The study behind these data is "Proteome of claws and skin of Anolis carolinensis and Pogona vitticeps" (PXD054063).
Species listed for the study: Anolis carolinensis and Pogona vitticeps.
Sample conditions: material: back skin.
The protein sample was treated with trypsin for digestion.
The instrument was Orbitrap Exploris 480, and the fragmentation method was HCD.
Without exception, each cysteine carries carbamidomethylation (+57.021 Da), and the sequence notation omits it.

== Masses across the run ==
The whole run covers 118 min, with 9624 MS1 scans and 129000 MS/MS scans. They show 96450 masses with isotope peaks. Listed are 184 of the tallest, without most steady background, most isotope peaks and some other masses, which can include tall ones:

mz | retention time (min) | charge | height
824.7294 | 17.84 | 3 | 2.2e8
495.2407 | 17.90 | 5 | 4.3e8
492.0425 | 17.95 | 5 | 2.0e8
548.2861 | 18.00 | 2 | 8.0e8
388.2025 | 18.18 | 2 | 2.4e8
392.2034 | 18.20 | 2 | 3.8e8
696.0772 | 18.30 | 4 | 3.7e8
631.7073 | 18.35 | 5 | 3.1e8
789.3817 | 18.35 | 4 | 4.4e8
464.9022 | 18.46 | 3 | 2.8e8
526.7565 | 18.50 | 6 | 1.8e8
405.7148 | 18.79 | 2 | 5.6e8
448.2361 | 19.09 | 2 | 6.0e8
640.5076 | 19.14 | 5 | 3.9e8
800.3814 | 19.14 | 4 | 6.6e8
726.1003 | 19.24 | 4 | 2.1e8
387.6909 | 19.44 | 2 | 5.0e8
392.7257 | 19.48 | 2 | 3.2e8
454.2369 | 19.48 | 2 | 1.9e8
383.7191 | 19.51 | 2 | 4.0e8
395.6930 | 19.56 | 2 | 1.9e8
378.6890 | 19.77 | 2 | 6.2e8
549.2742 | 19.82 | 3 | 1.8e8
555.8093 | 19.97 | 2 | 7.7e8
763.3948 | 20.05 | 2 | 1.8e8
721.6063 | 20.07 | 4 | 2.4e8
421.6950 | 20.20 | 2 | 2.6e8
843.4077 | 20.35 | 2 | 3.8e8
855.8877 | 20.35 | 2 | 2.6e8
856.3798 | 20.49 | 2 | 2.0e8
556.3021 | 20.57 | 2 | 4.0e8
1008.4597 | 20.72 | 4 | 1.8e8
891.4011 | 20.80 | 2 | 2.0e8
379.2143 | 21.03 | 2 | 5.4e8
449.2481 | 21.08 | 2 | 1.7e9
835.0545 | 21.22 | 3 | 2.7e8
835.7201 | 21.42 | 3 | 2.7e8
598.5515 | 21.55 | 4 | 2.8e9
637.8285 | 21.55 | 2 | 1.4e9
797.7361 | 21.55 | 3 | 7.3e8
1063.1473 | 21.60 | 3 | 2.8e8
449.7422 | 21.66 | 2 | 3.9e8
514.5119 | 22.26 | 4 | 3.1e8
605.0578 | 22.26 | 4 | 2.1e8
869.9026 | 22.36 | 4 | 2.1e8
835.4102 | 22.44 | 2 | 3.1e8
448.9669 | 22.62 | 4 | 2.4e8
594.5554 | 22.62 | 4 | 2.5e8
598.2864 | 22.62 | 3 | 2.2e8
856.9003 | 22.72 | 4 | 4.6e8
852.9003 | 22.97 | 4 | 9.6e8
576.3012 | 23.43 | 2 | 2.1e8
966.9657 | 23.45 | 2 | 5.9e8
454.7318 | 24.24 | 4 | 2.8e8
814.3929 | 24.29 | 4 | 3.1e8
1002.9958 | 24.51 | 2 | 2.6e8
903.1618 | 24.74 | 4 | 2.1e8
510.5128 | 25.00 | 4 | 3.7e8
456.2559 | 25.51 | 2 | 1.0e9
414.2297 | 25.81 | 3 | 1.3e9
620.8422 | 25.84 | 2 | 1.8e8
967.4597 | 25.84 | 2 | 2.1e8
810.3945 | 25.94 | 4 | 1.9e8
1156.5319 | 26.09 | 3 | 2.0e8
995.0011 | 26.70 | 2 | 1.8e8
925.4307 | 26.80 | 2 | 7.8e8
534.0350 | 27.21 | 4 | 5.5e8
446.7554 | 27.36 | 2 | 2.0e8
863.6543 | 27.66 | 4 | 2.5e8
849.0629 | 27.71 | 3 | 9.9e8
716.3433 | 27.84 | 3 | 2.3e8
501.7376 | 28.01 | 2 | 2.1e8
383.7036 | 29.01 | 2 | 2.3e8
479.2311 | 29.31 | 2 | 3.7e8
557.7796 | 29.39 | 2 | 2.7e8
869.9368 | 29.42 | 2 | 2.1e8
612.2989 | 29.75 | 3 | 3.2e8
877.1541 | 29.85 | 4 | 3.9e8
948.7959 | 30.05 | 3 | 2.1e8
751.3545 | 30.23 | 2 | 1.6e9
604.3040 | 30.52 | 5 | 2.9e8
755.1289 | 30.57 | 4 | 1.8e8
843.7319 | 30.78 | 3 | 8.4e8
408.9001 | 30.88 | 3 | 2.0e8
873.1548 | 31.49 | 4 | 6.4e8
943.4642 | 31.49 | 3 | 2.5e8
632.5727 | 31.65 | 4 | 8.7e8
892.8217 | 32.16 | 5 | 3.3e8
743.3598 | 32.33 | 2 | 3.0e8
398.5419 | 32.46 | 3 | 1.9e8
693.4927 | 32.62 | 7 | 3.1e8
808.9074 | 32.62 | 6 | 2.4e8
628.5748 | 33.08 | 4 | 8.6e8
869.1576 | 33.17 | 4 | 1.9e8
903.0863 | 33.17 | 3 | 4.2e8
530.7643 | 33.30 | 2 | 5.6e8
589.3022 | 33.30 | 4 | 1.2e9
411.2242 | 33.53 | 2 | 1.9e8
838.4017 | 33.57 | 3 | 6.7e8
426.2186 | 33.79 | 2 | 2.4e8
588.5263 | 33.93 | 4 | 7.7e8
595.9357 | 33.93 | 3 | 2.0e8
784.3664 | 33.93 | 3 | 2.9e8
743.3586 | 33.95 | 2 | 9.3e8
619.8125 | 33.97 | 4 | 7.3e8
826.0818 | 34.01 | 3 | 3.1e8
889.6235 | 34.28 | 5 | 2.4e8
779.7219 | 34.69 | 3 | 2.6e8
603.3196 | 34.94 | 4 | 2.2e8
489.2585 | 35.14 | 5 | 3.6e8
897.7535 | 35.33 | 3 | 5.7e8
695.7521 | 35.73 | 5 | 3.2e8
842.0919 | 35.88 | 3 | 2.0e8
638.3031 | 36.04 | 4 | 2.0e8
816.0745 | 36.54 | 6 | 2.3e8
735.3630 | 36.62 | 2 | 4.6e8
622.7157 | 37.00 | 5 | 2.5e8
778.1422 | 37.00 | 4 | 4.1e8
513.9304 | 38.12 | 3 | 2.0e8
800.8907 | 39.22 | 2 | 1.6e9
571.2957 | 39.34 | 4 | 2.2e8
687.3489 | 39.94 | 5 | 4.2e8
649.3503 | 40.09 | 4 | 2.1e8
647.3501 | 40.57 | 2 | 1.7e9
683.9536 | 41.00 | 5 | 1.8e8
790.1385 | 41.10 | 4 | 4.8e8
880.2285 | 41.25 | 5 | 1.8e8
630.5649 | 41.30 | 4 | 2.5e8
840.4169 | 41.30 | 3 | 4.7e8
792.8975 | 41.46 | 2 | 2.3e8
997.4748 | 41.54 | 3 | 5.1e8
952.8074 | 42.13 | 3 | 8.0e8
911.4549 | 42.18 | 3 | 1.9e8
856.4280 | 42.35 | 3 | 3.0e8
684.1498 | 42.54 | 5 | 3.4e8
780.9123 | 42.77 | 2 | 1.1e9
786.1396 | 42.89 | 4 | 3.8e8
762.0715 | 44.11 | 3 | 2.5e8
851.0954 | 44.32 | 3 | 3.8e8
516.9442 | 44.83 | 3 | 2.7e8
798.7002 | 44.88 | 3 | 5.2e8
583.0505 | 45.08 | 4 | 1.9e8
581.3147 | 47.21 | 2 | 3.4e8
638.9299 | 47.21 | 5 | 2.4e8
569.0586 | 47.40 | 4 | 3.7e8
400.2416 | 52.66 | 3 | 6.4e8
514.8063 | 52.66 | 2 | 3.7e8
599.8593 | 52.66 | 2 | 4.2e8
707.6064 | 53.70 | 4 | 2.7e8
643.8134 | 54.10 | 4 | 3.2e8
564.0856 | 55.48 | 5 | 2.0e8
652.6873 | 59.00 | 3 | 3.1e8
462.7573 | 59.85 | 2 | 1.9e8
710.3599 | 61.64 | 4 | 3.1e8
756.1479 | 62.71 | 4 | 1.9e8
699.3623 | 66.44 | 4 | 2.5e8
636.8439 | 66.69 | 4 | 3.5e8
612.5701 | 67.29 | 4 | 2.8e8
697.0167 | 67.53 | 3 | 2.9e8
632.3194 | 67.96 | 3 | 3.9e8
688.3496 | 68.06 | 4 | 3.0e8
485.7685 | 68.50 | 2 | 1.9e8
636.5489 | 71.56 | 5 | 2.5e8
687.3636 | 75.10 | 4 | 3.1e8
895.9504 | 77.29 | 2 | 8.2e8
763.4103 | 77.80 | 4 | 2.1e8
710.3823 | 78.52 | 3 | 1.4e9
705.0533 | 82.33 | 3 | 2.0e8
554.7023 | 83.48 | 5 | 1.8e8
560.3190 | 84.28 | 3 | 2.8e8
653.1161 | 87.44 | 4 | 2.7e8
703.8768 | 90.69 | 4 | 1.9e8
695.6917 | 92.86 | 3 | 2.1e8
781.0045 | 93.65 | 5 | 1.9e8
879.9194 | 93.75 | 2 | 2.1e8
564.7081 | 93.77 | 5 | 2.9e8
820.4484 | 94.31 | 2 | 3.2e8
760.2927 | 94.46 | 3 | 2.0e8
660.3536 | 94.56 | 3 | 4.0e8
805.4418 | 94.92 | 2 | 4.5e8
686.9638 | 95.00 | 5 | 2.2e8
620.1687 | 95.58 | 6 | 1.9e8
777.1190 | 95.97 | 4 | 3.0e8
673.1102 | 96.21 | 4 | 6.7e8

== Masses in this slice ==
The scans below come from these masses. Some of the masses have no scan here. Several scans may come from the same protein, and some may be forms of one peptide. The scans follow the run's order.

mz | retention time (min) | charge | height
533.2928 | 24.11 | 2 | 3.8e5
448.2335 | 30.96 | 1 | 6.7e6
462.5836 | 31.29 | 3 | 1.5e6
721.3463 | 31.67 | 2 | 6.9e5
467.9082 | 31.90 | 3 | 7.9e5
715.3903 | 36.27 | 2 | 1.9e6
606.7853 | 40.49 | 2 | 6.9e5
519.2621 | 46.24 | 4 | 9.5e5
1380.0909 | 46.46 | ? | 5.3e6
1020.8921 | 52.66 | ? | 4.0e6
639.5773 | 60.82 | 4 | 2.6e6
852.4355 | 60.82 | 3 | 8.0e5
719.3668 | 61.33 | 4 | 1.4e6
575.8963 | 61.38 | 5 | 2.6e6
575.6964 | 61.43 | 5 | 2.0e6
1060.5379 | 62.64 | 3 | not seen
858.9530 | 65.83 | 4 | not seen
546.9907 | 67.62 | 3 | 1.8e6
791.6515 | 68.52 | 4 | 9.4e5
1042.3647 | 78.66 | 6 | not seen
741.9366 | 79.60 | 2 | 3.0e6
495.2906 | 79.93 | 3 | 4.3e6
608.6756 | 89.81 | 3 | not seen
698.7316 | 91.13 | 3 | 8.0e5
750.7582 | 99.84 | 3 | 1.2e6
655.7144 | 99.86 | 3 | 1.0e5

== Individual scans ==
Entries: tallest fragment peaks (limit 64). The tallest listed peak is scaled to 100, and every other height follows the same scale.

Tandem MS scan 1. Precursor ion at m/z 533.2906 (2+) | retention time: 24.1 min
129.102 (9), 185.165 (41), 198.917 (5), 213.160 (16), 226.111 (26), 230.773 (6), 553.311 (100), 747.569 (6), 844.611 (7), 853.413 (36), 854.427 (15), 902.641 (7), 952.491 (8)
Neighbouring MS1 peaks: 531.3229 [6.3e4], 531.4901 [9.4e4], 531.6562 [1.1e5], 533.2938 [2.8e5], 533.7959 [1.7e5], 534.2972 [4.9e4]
Possible peptides:
1. IVGQDPPSPR 90%
From: Desmocollin-2-like isoform X2 (LOC110087251, A0A6J0V1M8)
Ions assigned: a2 at 185.165, b2 at 213.160, y5 at 553.311, y8 at 853.413, y9 at 952.491

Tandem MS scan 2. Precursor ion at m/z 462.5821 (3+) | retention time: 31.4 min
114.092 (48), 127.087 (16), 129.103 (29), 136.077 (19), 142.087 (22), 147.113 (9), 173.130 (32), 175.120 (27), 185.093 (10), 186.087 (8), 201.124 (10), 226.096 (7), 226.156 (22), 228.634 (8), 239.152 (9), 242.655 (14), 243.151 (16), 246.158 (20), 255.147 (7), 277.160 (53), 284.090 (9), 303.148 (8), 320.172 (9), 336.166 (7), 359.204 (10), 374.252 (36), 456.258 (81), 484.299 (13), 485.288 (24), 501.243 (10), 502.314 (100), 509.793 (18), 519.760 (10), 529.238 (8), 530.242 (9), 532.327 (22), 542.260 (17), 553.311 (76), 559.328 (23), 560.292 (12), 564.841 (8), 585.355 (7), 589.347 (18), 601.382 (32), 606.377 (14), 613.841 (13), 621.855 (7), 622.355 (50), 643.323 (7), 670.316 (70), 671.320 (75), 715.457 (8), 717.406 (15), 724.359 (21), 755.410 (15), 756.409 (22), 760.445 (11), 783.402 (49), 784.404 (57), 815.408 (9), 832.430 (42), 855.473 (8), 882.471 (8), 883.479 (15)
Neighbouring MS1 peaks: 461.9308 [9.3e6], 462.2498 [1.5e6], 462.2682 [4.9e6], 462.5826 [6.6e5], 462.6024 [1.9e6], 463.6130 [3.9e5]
Possible peptides:
1. YRIVGQDPPSPR via the M+1 peak 90%
From: Desmocollin-2-like isoform X2 (LOC110087251, A0A6J0V1M8)
Ions assigned: immonium Y at 136.077, y1 at 175.120, y4^2+ at 228.634, y2-NH3 at 255.147, y5^2+ at 277.160, b2-NH3 at 303.148, b2 at 320.172, y3 at 359.204, y4 at 456.258, b4 at 532.327, y5 at 553.311, b5 at 589.347, b6 at 717.406, b7-NH3 at 815.408, b7 at 832.430

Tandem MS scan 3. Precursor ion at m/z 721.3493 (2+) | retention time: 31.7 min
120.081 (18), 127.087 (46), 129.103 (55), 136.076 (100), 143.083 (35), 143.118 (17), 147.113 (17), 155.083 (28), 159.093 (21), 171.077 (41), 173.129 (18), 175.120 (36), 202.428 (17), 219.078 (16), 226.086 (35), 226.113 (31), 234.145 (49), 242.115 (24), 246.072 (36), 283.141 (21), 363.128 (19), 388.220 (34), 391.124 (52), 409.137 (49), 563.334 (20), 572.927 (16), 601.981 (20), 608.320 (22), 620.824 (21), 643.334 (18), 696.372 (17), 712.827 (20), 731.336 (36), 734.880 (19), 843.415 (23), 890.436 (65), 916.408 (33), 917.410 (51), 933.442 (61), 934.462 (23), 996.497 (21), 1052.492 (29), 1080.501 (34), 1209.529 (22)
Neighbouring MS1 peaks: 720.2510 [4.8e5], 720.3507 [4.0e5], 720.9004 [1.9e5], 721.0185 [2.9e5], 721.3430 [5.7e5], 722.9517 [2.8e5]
Possible peptides: no peptide assigned

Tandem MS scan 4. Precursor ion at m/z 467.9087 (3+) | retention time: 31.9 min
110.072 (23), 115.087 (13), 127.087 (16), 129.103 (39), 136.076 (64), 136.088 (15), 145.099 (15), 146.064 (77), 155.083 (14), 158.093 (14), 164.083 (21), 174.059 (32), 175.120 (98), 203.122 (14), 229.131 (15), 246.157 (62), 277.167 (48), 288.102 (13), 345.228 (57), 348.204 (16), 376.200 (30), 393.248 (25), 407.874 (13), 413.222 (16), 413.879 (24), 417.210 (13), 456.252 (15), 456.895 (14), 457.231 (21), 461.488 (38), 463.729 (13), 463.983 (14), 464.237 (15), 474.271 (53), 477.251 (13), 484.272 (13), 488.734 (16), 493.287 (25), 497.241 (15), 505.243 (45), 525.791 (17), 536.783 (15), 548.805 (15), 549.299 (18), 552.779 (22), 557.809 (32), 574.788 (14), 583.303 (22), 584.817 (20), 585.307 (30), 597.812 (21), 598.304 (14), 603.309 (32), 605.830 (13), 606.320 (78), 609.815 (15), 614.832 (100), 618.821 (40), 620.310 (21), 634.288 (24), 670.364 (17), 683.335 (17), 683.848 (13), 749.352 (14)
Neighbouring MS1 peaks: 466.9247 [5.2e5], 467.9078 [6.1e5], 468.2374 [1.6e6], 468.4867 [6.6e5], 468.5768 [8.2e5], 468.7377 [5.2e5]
Possible peptides:
1. [Acetyl]-MNEAEGLRQRR 55%
From: Adipocyte plasma membrane-associated protein (APMAP, A0A6J0TWE1), if the peptide is right
Ions assigned: a1 at 146.064, y1-NH3 at 158.093, b1 at 174.059, y1 at 175.120, b2 at 288.102, y6^2+ at 393.248, y8^2+ at 493.287, y9-H2O^2+ at 548.805, y9-NH3^2+ at 549.299, y9^2+ at 557.809, y10-H2O^2+ at 605.830, y10-NH3^2+ at 606.320, y10^2+ at 614.832

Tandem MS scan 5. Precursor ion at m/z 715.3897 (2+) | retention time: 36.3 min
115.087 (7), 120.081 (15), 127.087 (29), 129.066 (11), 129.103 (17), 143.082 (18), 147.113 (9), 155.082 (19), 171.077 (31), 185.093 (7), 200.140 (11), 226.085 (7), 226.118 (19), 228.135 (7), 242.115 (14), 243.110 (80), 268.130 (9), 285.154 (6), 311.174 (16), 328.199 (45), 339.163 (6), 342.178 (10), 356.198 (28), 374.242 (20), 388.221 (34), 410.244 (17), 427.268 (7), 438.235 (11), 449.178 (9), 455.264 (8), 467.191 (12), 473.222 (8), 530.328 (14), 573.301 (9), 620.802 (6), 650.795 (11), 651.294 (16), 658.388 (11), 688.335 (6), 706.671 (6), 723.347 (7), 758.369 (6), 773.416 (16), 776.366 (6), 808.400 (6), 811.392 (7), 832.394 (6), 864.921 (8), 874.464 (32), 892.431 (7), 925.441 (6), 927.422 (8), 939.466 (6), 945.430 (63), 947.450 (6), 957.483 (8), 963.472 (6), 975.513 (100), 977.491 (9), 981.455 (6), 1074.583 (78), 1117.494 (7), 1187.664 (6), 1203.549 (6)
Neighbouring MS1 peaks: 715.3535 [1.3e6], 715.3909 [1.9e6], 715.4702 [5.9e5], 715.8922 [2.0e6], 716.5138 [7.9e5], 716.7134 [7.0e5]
Possible peptides:
1. AGNIVTTDQGVGAVK 99%
From: Desmocollin-2-like isoform X2 (LOC110087251, A0A6J0V1M8)
Ions assigned: b2 at 129.066, y1-H2O at 129.103, y1 at 147.113, internal NI-CO at 200.140, b3-NH3 at 226.085, internal NI at 228.135, b3 at 243.110, a4 at 328.199, b4-NH3 at 339.163, internal QGVG at 342.178, b4 at 356.198, y4 at 374.242, a5 at 427.268, b5-NH3 at 438.235, b5 at 455.264, y6 at 530.328, y7 at 658.388, y8 at 773.416, y9 at 874.464, b10-H2O at 939.466, y10 at 975.513, y11 at 1074.583, y12 at 1187.664

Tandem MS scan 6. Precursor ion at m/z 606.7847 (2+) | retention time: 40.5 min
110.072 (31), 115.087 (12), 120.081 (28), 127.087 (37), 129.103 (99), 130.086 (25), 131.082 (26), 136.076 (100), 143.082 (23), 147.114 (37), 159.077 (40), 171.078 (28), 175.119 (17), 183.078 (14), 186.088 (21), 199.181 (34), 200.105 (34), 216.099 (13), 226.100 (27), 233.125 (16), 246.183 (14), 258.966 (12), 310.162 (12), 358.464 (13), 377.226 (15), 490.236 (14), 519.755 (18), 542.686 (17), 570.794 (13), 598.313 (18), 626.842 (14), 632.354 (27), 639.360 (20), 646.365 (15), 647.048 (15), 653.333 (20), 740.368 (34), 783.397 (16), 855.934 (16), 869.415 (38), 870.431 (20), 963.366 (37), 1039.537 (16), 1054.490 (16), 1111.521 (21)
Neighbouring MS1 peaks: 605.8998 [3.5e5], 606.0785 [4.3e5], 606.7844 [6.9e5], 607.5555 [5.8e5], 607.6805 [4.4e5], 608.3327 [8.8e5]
Possible peptides:
1. TGGQESFEMVK 99%
From: Desmocollin-2-like isoform X2 (LOC110087251, A0A6J0V1M8)
Ions assigned: immonium F at 120.081, y1-H2O at 129.103, y1-NH3 at 130.086, a2 at 131.082, y1 at 147.114, b2 at 159.077, b3 at 216.099, y2 at 246.183, y3 at 377.226, y8-H2O^2+ at 490.236, y5 at 653.333, y6 at 740.368, y7 at 869.415, y9 at 1054.490, y10 at 1111.521

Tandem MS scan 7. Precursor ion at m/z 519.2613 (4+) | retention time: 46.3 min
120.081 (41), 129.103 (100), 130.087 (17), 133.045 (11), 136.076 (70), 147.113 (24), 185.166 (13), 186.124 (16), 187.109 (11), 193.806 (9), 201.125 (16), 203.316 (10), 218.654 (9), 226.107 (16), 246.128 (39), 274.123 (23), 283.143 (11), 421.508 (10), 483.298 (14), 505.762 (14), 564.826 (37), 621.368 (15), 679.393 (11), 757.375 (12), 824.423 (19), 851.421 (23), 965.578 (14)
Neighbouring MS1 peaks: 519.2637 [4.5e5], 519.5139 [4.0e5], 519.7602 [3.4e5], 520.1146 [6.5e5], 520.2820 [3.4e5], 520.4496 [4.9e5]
Possible peptides:
1. CLVDDDDLYGKQYTIKK 90%
From: Junction plakoglobin isoform X1 (JUP, A0ABM5GRV0)
Ions assigned: y1-H2O at 129.103, y1-NH3 at 130.087, a1 at 133.045, immonium Y at 136.076, y1 at 147.113, internal GK at 186.124, a2 at 246.128, b2 at 274.123, y8^2+ at 483.298, y9^2+ at 564.826, y10^2+ at 621.368, y14^2+ at 851.421, y8 at 965.578

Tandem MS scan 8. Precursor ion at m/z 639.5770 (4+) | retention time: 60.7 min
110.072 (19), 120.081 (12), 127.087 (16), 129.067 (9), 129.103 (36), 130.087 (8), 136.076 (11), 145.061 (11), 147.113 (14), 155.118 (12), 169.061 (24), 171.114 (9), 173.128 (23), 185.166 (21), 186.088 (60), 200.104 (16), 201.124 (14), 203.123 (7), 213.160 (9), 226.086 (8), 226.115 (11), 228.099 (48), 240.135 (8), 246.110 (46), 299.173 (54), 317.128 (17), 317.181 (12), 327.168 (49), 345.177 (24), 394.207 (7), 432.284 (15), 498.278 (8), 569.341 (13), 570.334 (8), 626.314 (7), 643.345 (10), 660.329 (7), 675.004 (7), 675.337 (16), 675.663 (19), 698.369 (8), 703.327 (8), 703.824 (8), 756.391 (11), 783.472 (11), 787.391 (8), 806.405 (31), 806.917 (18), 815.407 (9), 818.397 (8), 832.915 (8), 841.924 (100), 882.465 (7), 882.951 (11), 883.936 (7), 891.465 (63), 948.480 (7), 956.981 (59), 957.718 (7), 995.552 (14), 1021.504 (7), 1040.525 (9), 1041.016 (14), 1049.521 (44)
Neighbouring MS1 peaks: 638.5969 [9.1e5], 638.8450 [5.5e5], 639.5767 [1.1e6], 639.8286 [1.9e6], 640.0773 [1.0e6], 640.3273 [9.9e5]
Possible peptides:
1. SGTVIGQMVATDRDEPDTLHTALK 99%
From: Desmocollin-2-like isoform X2 (LOC110087251, A0A6J0V1M8)
Ions assigned: immonium H at 110.072, y1-H2O at 129.103, y1-NH3 at 130.087, b2 at 145.061, y1 at 147.113, internal IG at 171.114, internal TV-CO at 173.128, internal VI-CO at 185.166, internal GQ at 186.088, internal TV at 201.124, internal VI at 213.160, b3-H2O at 228.099, b3 at 246.110, internal IGQ at 299.173, internal GQM at 317.128, a4 at 317.181, b4-H2O at 327.168, b4 at 345.177, y4 at 432.284, y9^2+ at 498.278, y5 at 569.341, b7-NH3 at 626.314, b7 at 643.345, y12^2+ at 698.369, y7 at 783.472, y14^2+ at 806.405, y15-H2O^2+ at 832.915, y15^2+ at 841.924, y16-H2O^2+ at 882.465, y16-NH3^2+ at 882.951, y16^2+ at 891.465, y17^2+ at 956.981, y9 at 995.552, y19-H2O^2+ at 1040.525, y19-NH3^2+ at 1041.016, y19^2+ at 1049.521

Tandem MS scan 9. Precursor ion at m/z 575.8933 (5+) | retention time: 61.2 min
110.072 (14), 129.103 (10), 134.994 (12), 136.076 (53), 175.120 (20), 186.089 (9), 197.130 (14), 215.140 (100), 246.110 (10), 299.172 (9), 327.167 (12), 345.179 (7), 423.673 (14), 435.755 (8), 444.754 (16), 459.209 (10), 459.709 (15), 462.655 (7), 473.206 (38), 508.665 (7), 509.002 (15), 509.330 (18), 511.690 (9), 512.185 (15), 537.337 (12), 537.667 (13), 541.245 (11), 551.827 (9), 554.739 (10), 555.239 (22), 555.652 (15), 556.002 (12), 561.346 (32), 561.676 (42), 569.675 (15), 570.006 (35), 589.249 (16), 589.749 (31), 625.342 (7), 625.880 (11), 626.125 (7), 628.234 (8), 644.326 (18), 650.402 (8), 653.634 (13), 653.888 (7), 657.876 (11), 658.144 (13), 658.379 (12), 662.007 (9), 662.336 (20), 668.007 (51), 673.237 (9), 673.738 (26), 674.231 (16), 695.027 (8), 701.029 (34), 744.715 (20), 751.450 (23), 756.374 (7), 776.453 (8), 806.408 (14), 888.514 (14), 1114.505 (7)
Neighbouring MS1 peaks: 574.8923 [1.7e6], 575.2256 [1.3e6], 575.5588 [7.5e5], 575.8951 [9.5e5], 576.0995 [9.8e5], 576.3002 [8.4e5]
Possible peptides:
1. SGTVIGQ[Deamidated]MVATDRDEPDTLHTALKYR 50%
2. SGTVIGQMVATDRDEPDTLHTALKYR via the M+1 peak 40%
From: Desmocollin-2-like isoform X2 (LOC110087251, A0A6J0V1M8)
Ions assigned (best match): immonium H at 110.072, immonium Y at 136.076, y1 at 175.120, b3 at 246.110, b4-H2O at 327.167, b4 at 345.179, y7-H2O^2+ at 435.755, y7^2+ at 444.754, y9^2+ at 551.827, b7 at 644.326, y5 at 650.402, y11^2+ at 657.876, y11^2+ isotope at 658.379, y17^3+ at 668.007, y18^3+ at 701.029, y19^3+ at 744.715, y6 at 751.450, y7 at 888.514

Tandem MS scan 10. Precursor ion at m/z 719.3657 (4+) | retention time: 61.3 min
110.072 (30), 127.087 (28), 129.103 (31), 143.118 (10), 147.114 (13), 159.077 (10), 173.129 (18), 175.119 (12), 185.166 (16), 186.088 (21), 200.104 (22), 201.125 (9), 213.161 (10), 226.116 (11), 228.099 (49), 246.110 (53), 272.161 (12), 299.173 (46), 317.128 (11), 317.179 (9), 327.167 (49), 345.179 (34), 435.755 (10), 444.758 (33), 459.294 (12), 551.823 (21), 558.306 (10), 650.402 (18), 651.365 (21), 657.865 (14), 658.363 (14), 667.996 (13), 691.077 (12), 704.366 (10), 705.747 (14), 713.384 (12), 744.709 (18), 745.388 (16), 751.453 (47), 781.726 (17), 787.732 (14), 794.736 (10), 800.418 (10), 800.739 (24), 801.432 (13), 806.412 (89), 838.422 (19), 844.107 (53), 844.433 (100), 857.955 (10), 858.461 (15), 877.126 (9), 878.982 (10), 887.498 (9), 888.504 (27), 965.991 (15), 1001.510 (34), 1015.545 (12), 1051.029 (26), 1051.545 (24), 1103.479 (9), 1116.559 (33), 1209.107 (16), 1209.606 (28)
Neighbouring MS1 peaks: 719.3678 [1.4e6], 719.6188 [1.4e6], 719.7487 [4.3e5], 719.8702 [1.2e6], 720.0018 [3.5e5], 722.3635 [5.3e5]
Against scan 8, the neutral mass is about 319.15 Da heavier. Shared peaks include that scan's b3 and b4. Moved by the same mass, divided by the ion's charge: scan 8's y4 to 751.453 (y6 here), y5 to 888.504 (y7 here), y9^2+ to 657.865 (y11^2+ here), y12^2+ to 857.955 (y14^2+ here), y14^2+ to 965.991 (y16^2+ here).
Possible peptides:
1. SGTVIGQMVATDRDEPDTLHTALKYR 99%
From: Desmocollin-2-like isoform X2 (LOC110087251, A0A6J0V1M8)
Ions assigned: immonium H at 110.072, internal GT at 159.077, internal TV-CO at 173.129, y1 at 175.119, internal VI-CO at 185.166, internal GQ at 186.088, internal TV at 201.125, internal VI at 213.161, b3-H2O at 228.099, b3 at 246.110, internal VAT at 272.161, internal IGQ at 299.173, internal GQM at 317.128, b4-H2O at 327.167, b4 at 345.179, y7-H2O^2+ at 435.755, y7^2+ at 444.758, y9^2+ at 551.823, y5 at 650.402, y11^2+ at 657.865, y11^2+ isotope at 658.363, y17^3+ at 667.996, y12-H2O^2+ at 713.384, y19^3+ at 744.709, y6 at 751.453, y21^3+ at 806.412, y22^3+ at 844.107, y14^2+ at 857.955, y14^2+ isotope at 858.461, y23^3+ at 877.126, y7 at 888.504, y16^2+ at 965.991, y17^2+ at 1001.510, y18^2+ at 1051.029, y19^2+ at 1116.559, y21^2+ at 1209.107, y21^2+ isotope at 1209.606

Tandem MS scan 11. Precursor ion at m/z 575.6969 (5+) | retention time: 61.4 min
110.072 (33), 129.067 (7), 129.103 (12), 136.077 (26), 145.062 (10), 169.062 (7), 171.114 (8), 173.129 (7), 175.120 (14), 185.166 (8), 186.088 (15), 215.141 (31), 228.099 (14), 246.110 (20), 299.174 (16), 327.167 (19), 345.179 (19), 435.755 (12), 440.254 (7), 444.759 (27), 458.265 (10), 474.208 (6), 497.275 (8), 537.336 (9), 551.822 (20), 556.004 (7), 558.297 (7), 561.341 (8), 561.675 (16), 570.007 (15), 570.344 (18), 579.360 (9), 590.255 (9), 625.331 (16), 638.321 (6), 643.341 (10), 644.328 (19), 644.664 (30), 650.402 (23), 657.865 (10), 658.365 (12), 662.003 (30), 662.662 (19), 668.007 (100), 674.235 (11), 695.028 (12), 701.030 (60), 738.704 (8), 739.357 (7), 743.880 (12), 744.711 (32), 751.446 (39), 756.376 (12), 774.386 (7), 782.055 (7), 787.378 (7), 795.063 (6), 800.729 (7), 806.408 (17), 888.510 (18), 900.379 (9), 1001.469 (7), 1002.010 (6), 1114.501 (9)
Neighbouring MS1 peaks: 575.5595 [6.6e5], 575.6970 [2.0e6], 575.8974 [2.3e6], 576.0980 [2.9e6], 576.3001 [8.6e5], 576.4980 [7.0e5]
Same neutral mass as scan 10, in a different charge state and at about the same time. The peaks in common include that scan's y6, y7, y7^2+, y9^2+, y11^2+, y17^3+, y19^3+ and y21^3+.
Possible peptides:
1. SGTVIGQMVATDRDEPDTLHTALKYR 99%
From: Desmocollin-2-like isoform X2 (LOC110087251, A0A6J0V1M8)
Ions assigned: immonium H at 110.072, immonium Y at 136.077, b2 at 145.062, internal IG at 171.114, y1 at 175.120, internal GQ at 186.088, internal TL at 215.141, b3-H2O at 228.099, b3 at 246.110, internal IGQ at 299.174, b4-H2O at 327.167, b4 at 345.179, y7-H2O^2+ at 435.755, b5-H2O at 440.254, y7^2+ at 444.759, b5 at 458.265, b6-H2O at 497.275, y9^2+ at 551.822, y4 at 579.360, b7-H2O at 625.331, b7 at 643.341, y16^3+ at 644.328, y16^3+ isotope at 644.664, y5 at 650.402, y11^2+ at 657.865, y11^2+ isotope at 658.365, y17^3+ at 668.007, y18^3+ at 701.030, y19^3+ at 744.711, y6 at 751.446, b8-H2O at 756.376, b8 at 774.386, y21^3+ at 806.408, y7 at 888.510

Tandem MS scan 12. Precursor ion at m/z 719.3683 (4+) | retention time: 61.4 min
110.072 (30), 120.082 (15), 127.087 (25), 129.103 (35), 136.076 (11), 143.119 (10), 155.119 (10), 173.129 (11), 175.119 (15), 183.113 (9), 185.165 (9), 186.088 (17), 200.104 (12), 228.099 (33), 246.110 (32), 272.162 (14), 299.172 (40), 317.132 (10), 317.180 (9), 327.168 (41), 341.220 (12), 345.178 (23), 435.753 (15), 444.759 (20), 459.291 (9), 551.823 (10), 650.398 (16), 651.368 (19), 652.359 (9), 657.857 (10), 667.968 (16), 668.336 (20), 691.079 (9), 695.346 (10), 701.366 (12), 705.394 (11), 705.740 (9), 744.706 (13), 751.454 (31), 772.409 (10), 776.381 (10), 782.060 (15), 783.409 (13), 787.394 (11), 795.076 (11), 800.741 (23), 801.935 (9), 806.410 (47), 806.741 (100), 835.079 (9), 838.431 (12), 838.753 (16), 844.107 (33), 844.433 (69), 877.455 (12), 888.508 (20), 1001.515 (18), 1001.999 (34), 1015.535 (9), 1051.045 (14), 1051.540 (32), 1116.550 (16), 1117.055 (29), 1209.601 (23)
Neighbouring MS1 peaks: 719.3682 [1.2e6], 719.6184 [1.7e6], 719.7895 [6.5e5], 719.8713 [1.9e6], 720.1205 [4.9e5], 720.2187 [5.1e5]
The same neutral mass as scan 11, in a different charge state and at about the same time. Recurring here: scan 11's y5, y6, y7, y7^2+, y9^2+, y11^2+, y19^3+ and y21^3+.
Possible peptides:
1. SGTVIGQMVATDRDEPDTLHTALKYR 99%
From: Desmocollin-2-like isoform X2 (LOC110087251, A0A6J0V1M8)
Ions assigned: immonium H at 110.072, immonium Y at 136.076, y1 at 175.119, b3-H2O at 228.099, b3 at 246.110, internal VAT at 272.162, internal IGQ at 299.172, a4 at 317.180, b4-H2O at 327.168, b4 at 345.178, y7-H2O^2+ at 435.753, y7^2+ at 444.759, y9^2+ at 551.823, y5 at 650.398, y11^2+ at 657.857, y19^3+ at 744.706, y6 at 751.454, y20^3+ at 787.394, y21^3+ at 806.410, y21^3+ isotope at 806.741, y22^3+ at 844.107, y7 at 888.508, y17^2+ at 1001.515, y18^2+ at 1051.045, y18^2+ isotope at 1051.540, y19^2+ at 1116.550, y19^2+ isotope at 1117.055

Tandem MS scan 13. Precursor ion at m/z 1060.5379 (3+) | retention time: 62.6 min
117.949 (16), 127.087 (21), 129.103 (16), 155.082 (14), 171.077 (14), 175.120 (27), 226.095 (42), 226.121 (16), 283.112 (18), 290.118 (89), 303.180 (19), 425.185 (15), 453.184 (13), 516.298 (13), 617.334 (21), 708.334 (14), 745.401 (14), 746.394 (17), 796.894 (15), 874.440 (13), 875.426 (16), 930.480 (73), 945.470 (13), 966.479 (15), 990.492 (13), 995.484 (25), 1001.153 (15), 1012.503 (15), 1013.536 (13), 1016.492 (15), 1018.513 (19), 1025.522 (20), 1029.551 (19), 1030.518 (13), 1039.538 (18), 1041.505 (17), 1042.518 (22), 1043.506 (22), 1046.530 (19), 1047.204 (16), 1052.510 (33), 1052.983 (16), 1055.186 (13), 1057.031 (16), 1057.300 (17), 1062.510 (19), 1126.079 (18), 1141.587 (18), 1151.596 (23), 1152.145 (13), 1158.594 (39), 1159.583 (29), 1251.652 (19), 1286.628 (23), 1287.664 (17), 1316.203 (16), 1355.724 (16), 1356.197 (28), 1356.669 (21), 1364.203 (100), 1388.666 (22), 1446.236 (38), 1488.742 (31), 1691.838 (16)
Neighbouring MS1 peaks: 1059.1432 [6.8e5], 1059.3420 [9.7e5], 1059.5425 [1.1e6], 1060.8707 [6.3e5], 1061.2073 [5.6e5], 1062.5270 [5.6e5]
Possible peptides:
1. AAM[Oxidation]YPETVEDRSLLVTTQVEGQQTNVQR 90%
From: Junction plakoglobin isoform X1 (JUP, A0ABM5GRV0)
Ions assigned: y1 at 175.120, b3-CH4SO at 226.121, b3 at 290.118, y2 at 303.180, a4 at 425.185, b4 at 453.184, y4 at 516.298, y5 at 617.334, y6 at 745.401, b14^2+ at 796.894, y8 at 930.480, y9-H2O at 1041.505, b19-NH3^2+ at 1052.510, y10-NH3 at 1141.587, y10 at 1158.594, y11 at 1286.628, y24^2+ at 1364.203, y13 at 1488.742, b15 at 1691.838

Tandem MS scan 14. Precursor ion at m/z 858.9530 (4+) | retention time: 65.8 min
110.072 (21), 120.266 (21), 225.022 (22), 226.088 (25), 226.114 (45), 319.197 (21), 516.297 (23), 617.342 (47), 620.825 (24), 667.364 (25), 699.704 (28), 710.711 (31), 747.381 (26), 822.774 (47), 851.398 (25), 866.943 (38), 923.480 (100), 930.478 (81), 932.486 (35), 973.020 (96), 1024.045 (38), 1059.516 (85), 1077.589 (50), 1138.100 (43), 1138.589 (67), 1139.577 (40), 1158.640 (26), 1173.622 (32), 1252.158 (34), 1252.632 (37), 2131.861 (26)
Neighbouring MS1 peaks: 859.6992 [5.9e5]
Relative to scan 13, the neutral mass is about 253.19 Da heavier. The peaks in common include that scan's y4, y5 and y8. Moved by the same mass, divided by the ion's charge: that scan's b14^2+ to 923.480 (b16^2+ here).
Possible peptides:
1. IRAAMYPETVEDRSLLVTTQVEGQQTNVQR 90%
From: Junction plakoglobin isoform X1 (JUP, A0ABM5GRV0)
Ions assigned: y4 at 516.297, y5 at 617.342, b15^2+ at 866.943, b16^2+ at 923.480, y8 at 930.478, b8 at 932.486, b17^2+ at 973.020, y9 at 1059.516, y19-H2O^2+ at 1077.589, b20^2+ at 1138.100, b22^2+ at 1252.158

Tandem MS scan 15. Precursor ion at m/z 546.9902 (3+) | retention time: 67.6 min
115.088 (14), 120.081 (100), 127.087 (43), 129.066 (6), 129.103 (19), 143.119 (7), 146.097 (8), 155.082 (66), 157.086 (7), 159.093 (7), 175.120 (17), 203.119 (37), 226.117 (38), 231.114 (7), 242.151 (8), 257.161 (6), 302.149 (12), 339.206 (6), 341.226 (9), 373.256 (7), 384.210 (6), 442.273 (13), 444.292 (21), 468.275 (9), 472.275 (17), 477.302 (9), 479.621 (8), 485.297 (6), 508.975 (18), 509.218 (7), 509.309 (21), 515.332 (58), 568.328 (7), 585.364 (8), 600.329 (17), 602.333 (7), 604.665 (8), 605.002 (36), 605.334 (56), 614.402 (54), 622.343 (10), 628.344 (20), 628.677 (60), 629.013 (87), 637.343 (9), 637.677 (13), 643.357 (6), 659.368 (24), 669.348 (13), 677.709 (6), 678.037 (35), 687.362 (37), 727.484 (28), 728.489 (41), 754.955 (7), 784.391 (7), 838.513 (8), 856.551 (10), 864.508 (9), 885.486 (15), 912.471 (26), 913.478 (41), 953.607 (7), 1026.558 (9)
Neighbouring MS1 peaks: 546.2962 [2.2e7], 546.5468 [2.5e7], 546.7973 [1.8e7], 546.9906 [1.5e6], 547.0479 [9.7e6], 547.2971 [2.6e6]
Possible peptides:
1. RALMQSPQIVAAVVR 99%
From: Junction plakoglobin isoform X1 (JUP, A0ABM5GRV0)
Ions assigned: y1 at 175.120, internal VAA at 242.151, y2-NH3 at 257.161, internal PQI at 339.206, b3 at 341.226, y3 at 373.256, y4 at 444.292, b4 at 472.275, internal PQIVA at 509.309, y5 at 515.332, b5 at 600.329, y6 at 614.402, a6 at 659.368, b6-H2O at 669.348, b6 at 687.362, y7 at 727.484, y8-NH3 at 838.513, b8 at 912.471

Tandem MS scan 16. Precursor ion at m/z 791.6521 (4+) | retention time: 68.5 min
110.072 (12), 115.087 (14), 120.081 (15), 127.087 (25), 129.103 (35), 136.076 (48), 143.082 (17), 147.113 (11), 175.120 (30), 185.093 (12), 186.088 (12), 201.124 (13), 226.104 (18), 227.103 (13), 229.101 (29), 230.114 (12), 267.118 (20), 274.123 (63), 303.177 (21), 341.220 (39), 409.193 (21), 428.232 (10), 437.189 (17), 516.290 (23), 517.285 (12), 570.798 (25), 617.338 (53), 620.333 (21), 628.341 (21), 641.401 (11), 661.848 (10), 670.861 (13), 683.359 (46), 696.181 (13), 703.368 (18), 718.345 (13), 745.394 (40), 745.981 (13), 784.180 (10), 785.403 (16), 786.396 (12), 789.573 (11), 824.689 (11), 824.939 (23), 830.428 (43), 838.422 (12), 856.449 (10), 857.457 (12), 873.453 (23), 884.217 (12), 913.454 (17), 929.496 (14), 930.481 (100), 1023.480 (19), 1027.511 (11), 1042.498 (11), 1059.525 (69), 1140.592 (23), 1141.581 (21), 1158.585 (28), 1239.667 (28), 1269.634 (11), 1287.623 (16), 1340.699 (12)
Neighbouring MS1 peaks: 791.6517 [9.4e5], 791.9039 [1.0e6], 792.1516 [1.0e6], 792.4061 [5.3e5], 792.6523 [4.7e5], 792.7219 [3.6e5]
Relative to scan 13, this peptide measures about 16.01 Da lighter. Recurring here: scan 13's y1, y2, y4, y5, y6, y8 and y10.
Possible peptides:
1. AAMYPETVEDRSLLVTTQVEGQQTNVQR 90%
From: Junction plakoglobin isoform X1 (JUP, A0ABM5GRV0)
Ions assigned: a2 at 115.087, immonium Y at 136.076, b2 at 143.082, y1 at 175.120, internal GQ at 186.088, internal TV at 201.124, internal PE at 227.103, internal TQ at 230.114, b3 at 274.123, y2 at 303.177, a4 at 409.193, y7-H2O^2+ at 428.232, b4 at 437.189, y4 at 516.290, y10-H2O^2+ at 570.798, y5 at 617.338, y6 at 745.394, y14-H2O^2+ at 785.403, b15^2+ at 838.422, y7 at 873.453, y8-NH3 at 913.454, y8 at 930.481, y9-NH3 at 1042.498, y9 at 1059.525, y10-H2O at 1140.592, y10-NH3 at 1141.581, y10 at 1158.585, y11-NH3 at 1269.634

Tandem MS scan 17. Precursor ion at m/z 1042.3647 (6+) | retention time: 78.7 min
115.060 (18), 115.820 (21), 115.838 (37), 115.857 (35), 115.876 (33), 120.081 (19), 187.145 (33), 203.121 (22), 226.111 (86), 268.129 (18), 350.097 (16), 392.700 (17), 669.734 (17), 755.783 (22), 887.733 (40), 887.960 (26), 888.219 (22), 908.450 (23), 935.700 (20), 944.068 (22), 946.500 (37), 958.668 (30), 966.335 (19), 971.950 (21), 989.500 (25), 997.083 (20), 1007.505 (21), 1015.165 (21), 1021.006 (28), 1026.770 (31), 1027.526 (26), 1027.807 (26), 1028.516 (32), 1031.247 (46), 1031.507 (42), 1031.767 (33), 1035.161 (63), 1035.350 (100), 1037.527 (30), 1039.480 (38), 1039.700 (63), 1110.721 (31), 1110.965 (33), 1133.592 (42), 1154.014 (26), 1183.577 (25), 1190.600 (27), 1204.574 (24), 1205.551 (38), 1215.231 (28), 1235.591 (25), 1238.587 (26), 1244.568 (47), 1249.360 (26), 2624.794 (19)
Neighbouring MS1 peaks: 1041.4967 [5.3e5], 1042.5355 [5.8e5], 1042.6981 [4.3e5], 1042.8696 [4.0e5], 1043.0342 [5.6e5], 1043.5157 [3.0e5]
Possible peptides: no peptide assigned

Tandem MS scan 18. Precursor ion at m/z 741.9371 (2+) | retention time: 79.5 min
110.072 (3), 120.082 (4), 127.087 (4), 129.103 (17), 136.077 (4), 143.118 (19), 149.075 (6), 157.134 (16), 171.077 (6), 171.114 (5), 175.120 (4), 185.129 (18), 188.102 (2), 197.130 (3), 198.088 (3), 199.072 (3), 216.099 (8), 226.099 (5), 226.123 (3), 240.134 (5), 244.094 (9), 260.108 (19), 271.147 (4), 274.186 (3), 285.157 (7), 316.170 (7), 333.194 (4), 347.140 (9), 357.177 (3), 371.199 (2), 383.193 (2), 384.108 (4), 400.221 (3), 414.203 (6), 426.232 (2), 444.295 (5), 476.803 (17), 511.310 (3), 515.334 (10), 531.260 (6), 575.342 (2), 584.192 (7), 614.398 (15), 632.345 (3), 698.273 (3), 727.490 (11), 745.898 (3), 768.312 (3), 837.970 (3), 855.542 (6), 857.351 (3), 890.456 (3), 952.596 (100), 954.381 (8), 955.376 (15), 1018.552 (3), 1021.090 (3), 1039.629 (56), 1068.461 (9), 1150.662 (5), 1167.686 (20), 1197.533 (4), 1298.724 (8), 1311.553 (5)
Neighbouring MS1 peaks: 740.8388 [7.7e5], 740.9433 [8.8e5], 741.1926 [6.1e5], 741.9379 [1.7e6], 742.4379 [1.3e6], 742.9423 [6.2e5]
Relative to scan 15, the neutral mass is about 156.09 Da lighter. The peaks in common include that scan's y1, y4, y5, y6 and y7. Shifted by that mass: that scan's b6 to 531.260 (b5 here).
Possible peptides:
1. ALMQSPQIVAAVVR 90%
From: Junction plakoglobin isoform X1 (JUP, A0ABM5GRV0)
Ions assigned: internal VA-CO at 143.118, a2 at 157.134, internal VA at 171.114, y1 at 175.120, b2 at 185.129, internal QS-CO at 188.102, internal QS-H2O at 198.088, internal QS at 216.099, internal MQ at 260.108, y2 at 274.186, b3 at 316.170, internal MQS at 347.140, internal SPQI at 426.232, y4 at 444.295, y9^2+ at 476.803, y10-H2O^2+ at 511.310, y5 at 515.334, b5 at 531.260, y11-H2O^2+ at 575.342, y6 at 614.398, y7 at 727.490, y8 at 855.542, y9 at 952.596, y10 at 1039.629, y11-NH3 at 1150.662, y11 at 1167.686, y12 at 1298.724

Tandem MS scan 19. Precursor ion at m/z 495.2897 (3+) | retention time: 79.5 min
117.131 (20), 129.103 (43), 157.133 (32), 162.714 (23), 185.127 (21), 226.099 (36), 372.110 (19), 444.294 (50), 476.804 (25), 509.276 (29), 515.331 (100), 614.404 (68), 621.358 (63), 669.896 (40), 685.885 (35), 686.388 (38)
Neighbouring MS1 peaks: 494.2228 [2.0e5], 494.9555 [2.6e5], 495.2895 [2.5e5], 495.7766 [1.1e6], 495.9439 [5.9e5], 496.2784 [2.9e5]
Possible peptides:
1. ALMQSPQIVAAVVR via the M+1 peak 90%
From: Junction plakoglobin isoform X1 (JUP, A0ABM5GRV0)
Ions assigned: a2 at 157.133, b2 at 185.127, y4 at 444.294, y9^2+ at 476.804, y5 at 515.331, y6 at 614.404

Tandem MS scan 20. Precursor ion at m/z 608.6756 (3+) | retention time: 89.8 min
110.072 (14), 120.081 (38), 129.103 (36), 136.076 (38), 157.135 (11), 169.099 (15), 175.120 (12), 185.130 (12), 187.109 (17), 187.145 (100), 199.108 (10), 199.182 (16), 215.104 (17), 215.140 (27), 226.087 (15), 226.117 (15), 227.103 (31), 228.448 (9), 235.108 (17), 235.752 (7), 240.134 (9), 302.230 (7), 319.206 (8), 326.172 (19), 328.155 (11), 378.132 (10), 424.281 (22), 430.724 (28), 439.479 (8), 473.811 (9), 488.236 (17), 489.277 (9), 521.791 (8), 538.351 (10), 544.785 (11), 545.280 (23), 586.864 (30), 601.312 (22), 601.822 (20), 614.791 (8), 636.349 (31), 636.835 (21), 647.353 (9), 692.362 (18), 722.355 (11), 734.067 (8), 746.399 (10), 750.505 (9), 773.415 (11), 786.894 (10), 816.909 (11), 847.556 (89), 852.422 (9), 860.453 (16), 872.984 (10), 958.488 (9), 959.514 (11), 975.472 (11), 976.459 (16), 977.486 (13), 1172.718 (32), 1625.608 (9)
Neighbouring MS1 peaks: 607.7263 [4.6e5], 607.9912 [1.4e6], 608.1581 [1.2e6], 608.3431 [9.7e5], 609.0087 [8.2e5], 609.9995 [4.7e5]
Possible peptides:
1. TLDGYTPEVPLVHLIR via the M+1 peak 99%
From: Desmocollin-2-like isoform X2 (LOC110087251, A0A6J0V1M8)
Ions assigned: immonium H at 110.072, immonium Y at 136.076, y1 at 175.120, a2 at 187.145, b2 at 215.140, internal PEV at 326.172, y7^2+ at 424.281, y8^2+ at 473.811, y4 at 538.351, y10^2+ at 586.864, y6 at 750.505, y7 at 847.556, b9 at 976.459, y10 at 1172.718

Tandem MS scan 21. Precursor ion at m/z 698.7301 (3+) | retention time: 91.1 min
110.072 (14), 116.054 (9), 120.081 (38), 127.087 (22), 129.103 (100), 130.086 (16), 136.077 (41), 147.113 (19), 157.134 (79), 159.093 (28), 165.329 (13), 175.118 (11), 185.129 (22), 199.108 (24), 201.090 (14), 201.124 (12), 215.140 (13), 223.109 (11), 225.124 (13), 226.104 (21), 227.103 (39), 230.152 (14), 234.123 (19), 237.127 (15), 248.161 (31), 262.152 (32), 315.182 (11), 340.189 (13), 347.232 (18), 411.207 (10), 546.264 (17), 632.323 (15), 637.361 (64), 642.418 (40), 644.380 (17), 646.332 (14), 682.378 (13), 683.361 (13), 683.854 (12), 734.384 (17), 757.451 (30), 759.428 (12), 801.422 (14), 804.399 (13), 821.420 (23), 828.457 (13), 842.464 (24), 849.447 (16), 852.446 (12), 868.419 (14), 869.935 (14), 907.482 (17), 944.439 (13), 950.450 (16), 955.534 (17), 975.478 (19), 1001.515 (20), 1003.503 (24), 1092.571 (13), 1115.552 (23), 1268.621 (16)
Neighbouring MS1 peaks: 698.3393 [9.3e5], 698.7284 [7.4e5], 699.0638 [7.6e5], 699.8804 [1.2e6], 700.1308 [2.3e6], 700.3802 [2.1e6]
Possible peptides:
1. AIPELTKLLNDEDPVVVTK 99%
From: Junction plakoglobin isoform X1 (JUP, A0ABM5GRV0)
Ions assigned: y1-H2O at 129.103, y1-NH3 at 130.086, y1 at 147.113, a2 at 157.134, b2 at 185.129, y4-NH3^2+ at 215.140, y2-H2O at 230.152, y2 at 248.161, internal IPE at 340.189, y3 at 347.232, y6 at 642.418, y7 at 757.451, y15^2+ at 842.464, y17^2+ at 955.534, y9 at 1001.515, y10 at 1115.552

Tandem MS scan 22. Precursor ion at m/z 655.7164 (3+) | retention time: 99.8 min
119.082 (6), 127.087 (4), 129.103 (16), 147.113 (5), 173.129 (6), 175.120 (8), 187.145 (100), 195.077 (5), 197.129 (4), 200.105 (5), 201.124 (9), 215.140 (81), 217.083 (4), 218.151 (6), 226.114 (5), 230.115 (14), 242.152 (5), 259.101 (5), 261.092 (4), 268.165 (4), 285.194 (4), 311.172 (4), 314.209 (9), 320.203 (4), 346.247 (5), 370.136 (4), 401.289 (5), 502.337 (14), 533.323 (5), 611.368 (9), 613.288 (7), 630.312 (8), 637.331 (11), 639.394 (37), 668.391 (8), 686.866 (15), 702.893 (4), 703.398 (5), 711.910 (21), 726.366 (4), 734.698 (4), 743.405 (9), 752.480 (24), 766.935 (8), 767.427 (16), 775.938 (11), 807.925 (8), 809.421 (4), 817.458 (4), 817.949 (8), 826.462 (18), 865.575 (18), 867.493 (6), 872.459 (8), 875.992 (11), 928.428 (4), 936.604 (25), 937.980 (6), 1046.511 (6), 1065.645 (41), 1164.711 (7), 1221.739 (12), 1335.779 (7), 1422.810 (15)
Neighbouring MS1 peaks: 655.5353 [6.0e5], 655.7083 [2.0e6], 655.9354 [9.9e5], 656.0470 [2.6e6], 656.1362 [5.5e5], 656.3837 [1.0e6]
Possible peptides:
1. TLVTQSNGVEALIHTILR 99%
From: Junction plakoglobin isoform X1 (JUP, A0ABM5GRV0)
Ions assigned: internal VT-CO at 173.129, y1 at 175.120, a2 at 187.145, b2-H2O at 197.129, internal VT at 201.124, b2 at 215.140, internal TQ at 230.115, b3 at 314.209, y5^2+ at 320.203, y3 at 401.289, y4 at 502.337, y9^2+ at 533.323, y11^2+ at 611.368, y5 at 639.394, y12^2+ at 668.391, y13-NH3^2+ at 703.398, y13^2+ at 711.910, y6 at 752.480, y14-H2O^2+ at 766.935, y14-NH3^2+ at 767.427, y14^2+ at 775.938, y15-H2O^2+ at 817.458, y15-NH3^2+ at 817.949, y15^2+ at 826.462, y7 at 865.575, y16-NH3^2+ at 867.493, y16^2+ at 875.992, y8 at 936.604, y9 at 1065.645, y10 at 1164.711, y11 at 1221.739, y12 at 1335.779, y13 at 1422.810

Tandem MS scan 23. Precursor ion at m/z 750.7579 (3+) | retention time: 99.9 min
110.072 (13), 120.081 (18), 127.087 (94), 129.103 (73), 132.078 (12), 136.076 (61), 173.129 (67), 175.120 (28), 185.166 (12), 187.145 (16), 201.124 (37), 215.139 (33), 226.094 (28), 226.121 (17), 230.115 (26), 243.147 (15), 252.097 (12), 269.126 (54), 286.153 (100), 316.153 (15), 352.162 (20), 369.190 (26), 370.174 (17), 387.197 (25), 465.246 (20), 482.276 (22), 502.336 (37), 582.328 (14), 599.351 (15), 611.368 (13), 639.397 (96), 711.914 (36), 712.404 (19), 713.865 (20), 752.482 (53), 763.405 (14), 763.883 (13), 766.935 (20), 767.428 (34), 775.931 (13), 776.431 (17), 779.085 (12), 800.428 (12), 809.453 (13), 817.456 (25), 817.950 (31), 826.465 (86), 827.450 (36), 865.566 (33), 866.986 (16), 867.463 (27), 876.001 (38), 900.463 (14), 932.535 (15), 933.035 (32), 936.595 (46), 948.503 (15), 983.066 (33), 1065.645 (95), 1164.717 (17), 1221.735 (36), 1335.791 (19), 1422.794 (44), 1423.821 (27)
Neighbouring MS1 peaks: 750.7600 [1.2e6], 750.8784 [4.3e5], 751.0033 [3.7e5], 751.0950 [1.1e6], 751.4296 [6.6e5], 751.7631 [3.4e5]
Relative to scan 22, this peptide measures about 285.12 Da heavier. Recurring here: scan 22's y11, y11^2+, y12, y13, y13^2+, y14^2+, y15^2+ and y16^2+.
Possible peptides:
1. NK[Carbamyl]TLVTQSNGVEALIHTILR 85%
From: Junction plakoglobin isoform X1 (JUP, A0ABM5GRV0)
Ions assigned: immonium H at 110.072, internal VT-CO at 173.129, y1 at 175.120, internal TL-CO at 187.145, internal VT at 201.124, internal TL at 215.139, internal TQ at 230.115, b2-NH3 at 269.126, b2 at 286.153, b3-H2O at 369.190, b3-NH3 at 370.174, b3 at 387.197, b4-H2O at 482.276, y4 at 502.336, b5-NH3 at 582.328, b5 at 599.351, y11^2+ at 611.368, y5 at 639.397, y13^2+ at 711.914, y6 at 752.482, y14-H2O^2+ at 766.935, y14-NH3^2+ at 767.428, y14^2+ at 775.931, y14^2+ isotope at 776.431, y15-H2O^2+ at 817.456, y15-NH3^2+ at 817.950, y15^2+ at 826.465, y7 at 865.566, y16-H2O^2+ at 866.986, y16^2+ at 876.001, y17^2+ at 932.535, y17^2+ isotope at 933.035, y8 at 936.595, y18^2+ at 983.066, y9 at 1065.645, y10 at 1164.717, y11 at 1221.735, y12 at 1335.791, y13 at 1422.794

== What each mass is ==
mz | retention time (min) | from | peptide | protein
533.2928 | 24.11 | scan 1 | IVGQDPPSPR | Desmocollin-2-like isoform X2 (A0A6J0V1M8)
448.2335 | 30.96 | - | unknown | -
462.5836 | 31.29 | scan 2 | YRIVGQDPPSPR via the M+1 peak | Desmocollin-2-like isoform X2 (A0A6J0V1M8)
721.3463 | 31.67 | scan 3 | unknown | -
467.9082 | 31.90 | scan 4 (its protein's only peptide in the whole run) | [Acetyl]-MNEAEGLRQRR (uncertain) | APMAP, if the peptide is right (rests on one peptide)
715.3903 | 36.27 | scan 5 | AGNIVTTDQGVGAVK | Desmocollin-2-like isoform X2 (A0A6J0V1M8)
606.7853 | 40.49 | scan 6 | TGGQESFEMVK | Desmocollin-2-like isoform X2 (A0A6J0V1M8)
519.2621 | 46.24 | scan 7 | CLVDDDDLYGKQYTIKK | JUP
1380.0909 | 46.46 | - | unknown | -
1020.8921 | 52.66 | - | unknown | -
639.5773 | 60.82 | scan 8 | SGTVIGQMVATDRDEPDTLHTALK | Desmocollin-2-like isoform X2 (A0A6J0V1M8)
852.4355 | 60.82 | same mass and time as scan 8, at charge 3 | SGTVIGQMVATDRDEPDTLHTALK | Desmocollin-2-like isoform X2 (A0A6J0V1M8)
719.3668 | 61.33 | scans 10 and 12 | SGTVIGQMVATDRDEPDTLHTALKYR | Desmocollin-2-like isoform X2 (A0A6J0V1M8)
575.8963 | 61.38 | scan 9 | SGTVIGQ[Deamidated]MVATDRDEPDTLHTALKYR (uncertain) | Desmocollin-2-like isoform X2 (A0A6J0V1M8)
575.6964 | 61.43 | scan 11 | SGTVIGQMVATDRDEPDTLHTALKYR | Desmocollin-2-like isoform X2 (A0A6J0V1M8)
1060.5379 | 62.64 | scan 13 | AAM[Oxidation]YPETVEDRSLLVTTQVEGQQTNVQR | JUP
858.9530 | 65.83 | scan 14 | IRAAMYPETVEDRSLLVTTQVEGQQTNVQR | JUP
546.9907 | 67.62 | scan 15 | RALMQSPQIVAAVVR | JUP
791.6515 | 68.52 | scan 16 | AAMYPETVEDRSLLVTTQVEGQQTNVQR | JUP
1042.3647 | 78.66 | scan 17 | unknown | -
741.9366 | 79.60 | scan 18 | ALMQSPQIVAAVVR | JUP
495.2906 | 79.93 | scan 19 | ALMQSPQIVAAVVR via the M+1 peak | JUP
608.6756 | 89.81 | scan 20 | TLDGYTPEVPLVHLIR via the M+1 peak | Desmocollin-2-like isoform X2 (A0A6J0V1M8)
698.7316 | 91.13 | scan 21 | AIPELTKLLNDEDPVVVTK | JUP
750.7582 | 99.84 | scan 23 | NK[Carbamyl]TLVTQSNGVEALIHTILR | JUP
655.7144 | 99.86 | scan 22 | TLVTQSNGVEALIHTILR | JUP

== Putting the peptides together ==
- Scans 1, 2, 5, 6, 8, 9, 10, 11, 12 and 20: 7 peptides of Desmocollin-2-like isoform X2 (LOC110087251, A0A6J0V1M8). These scans cover residues 209-224, 250-285 and 754-779 of its 850 residues.
- Scans 7, 13, 14, 15, 16, 18, 19, 21, 22 and 23: 8 peptides of Junction plakoglobin isoform X1 (JUP, A0ABM5GRV0). These scans cover residues 41-57, 91-120, 148-166, 182-196 and 430-449 of its 749 residues.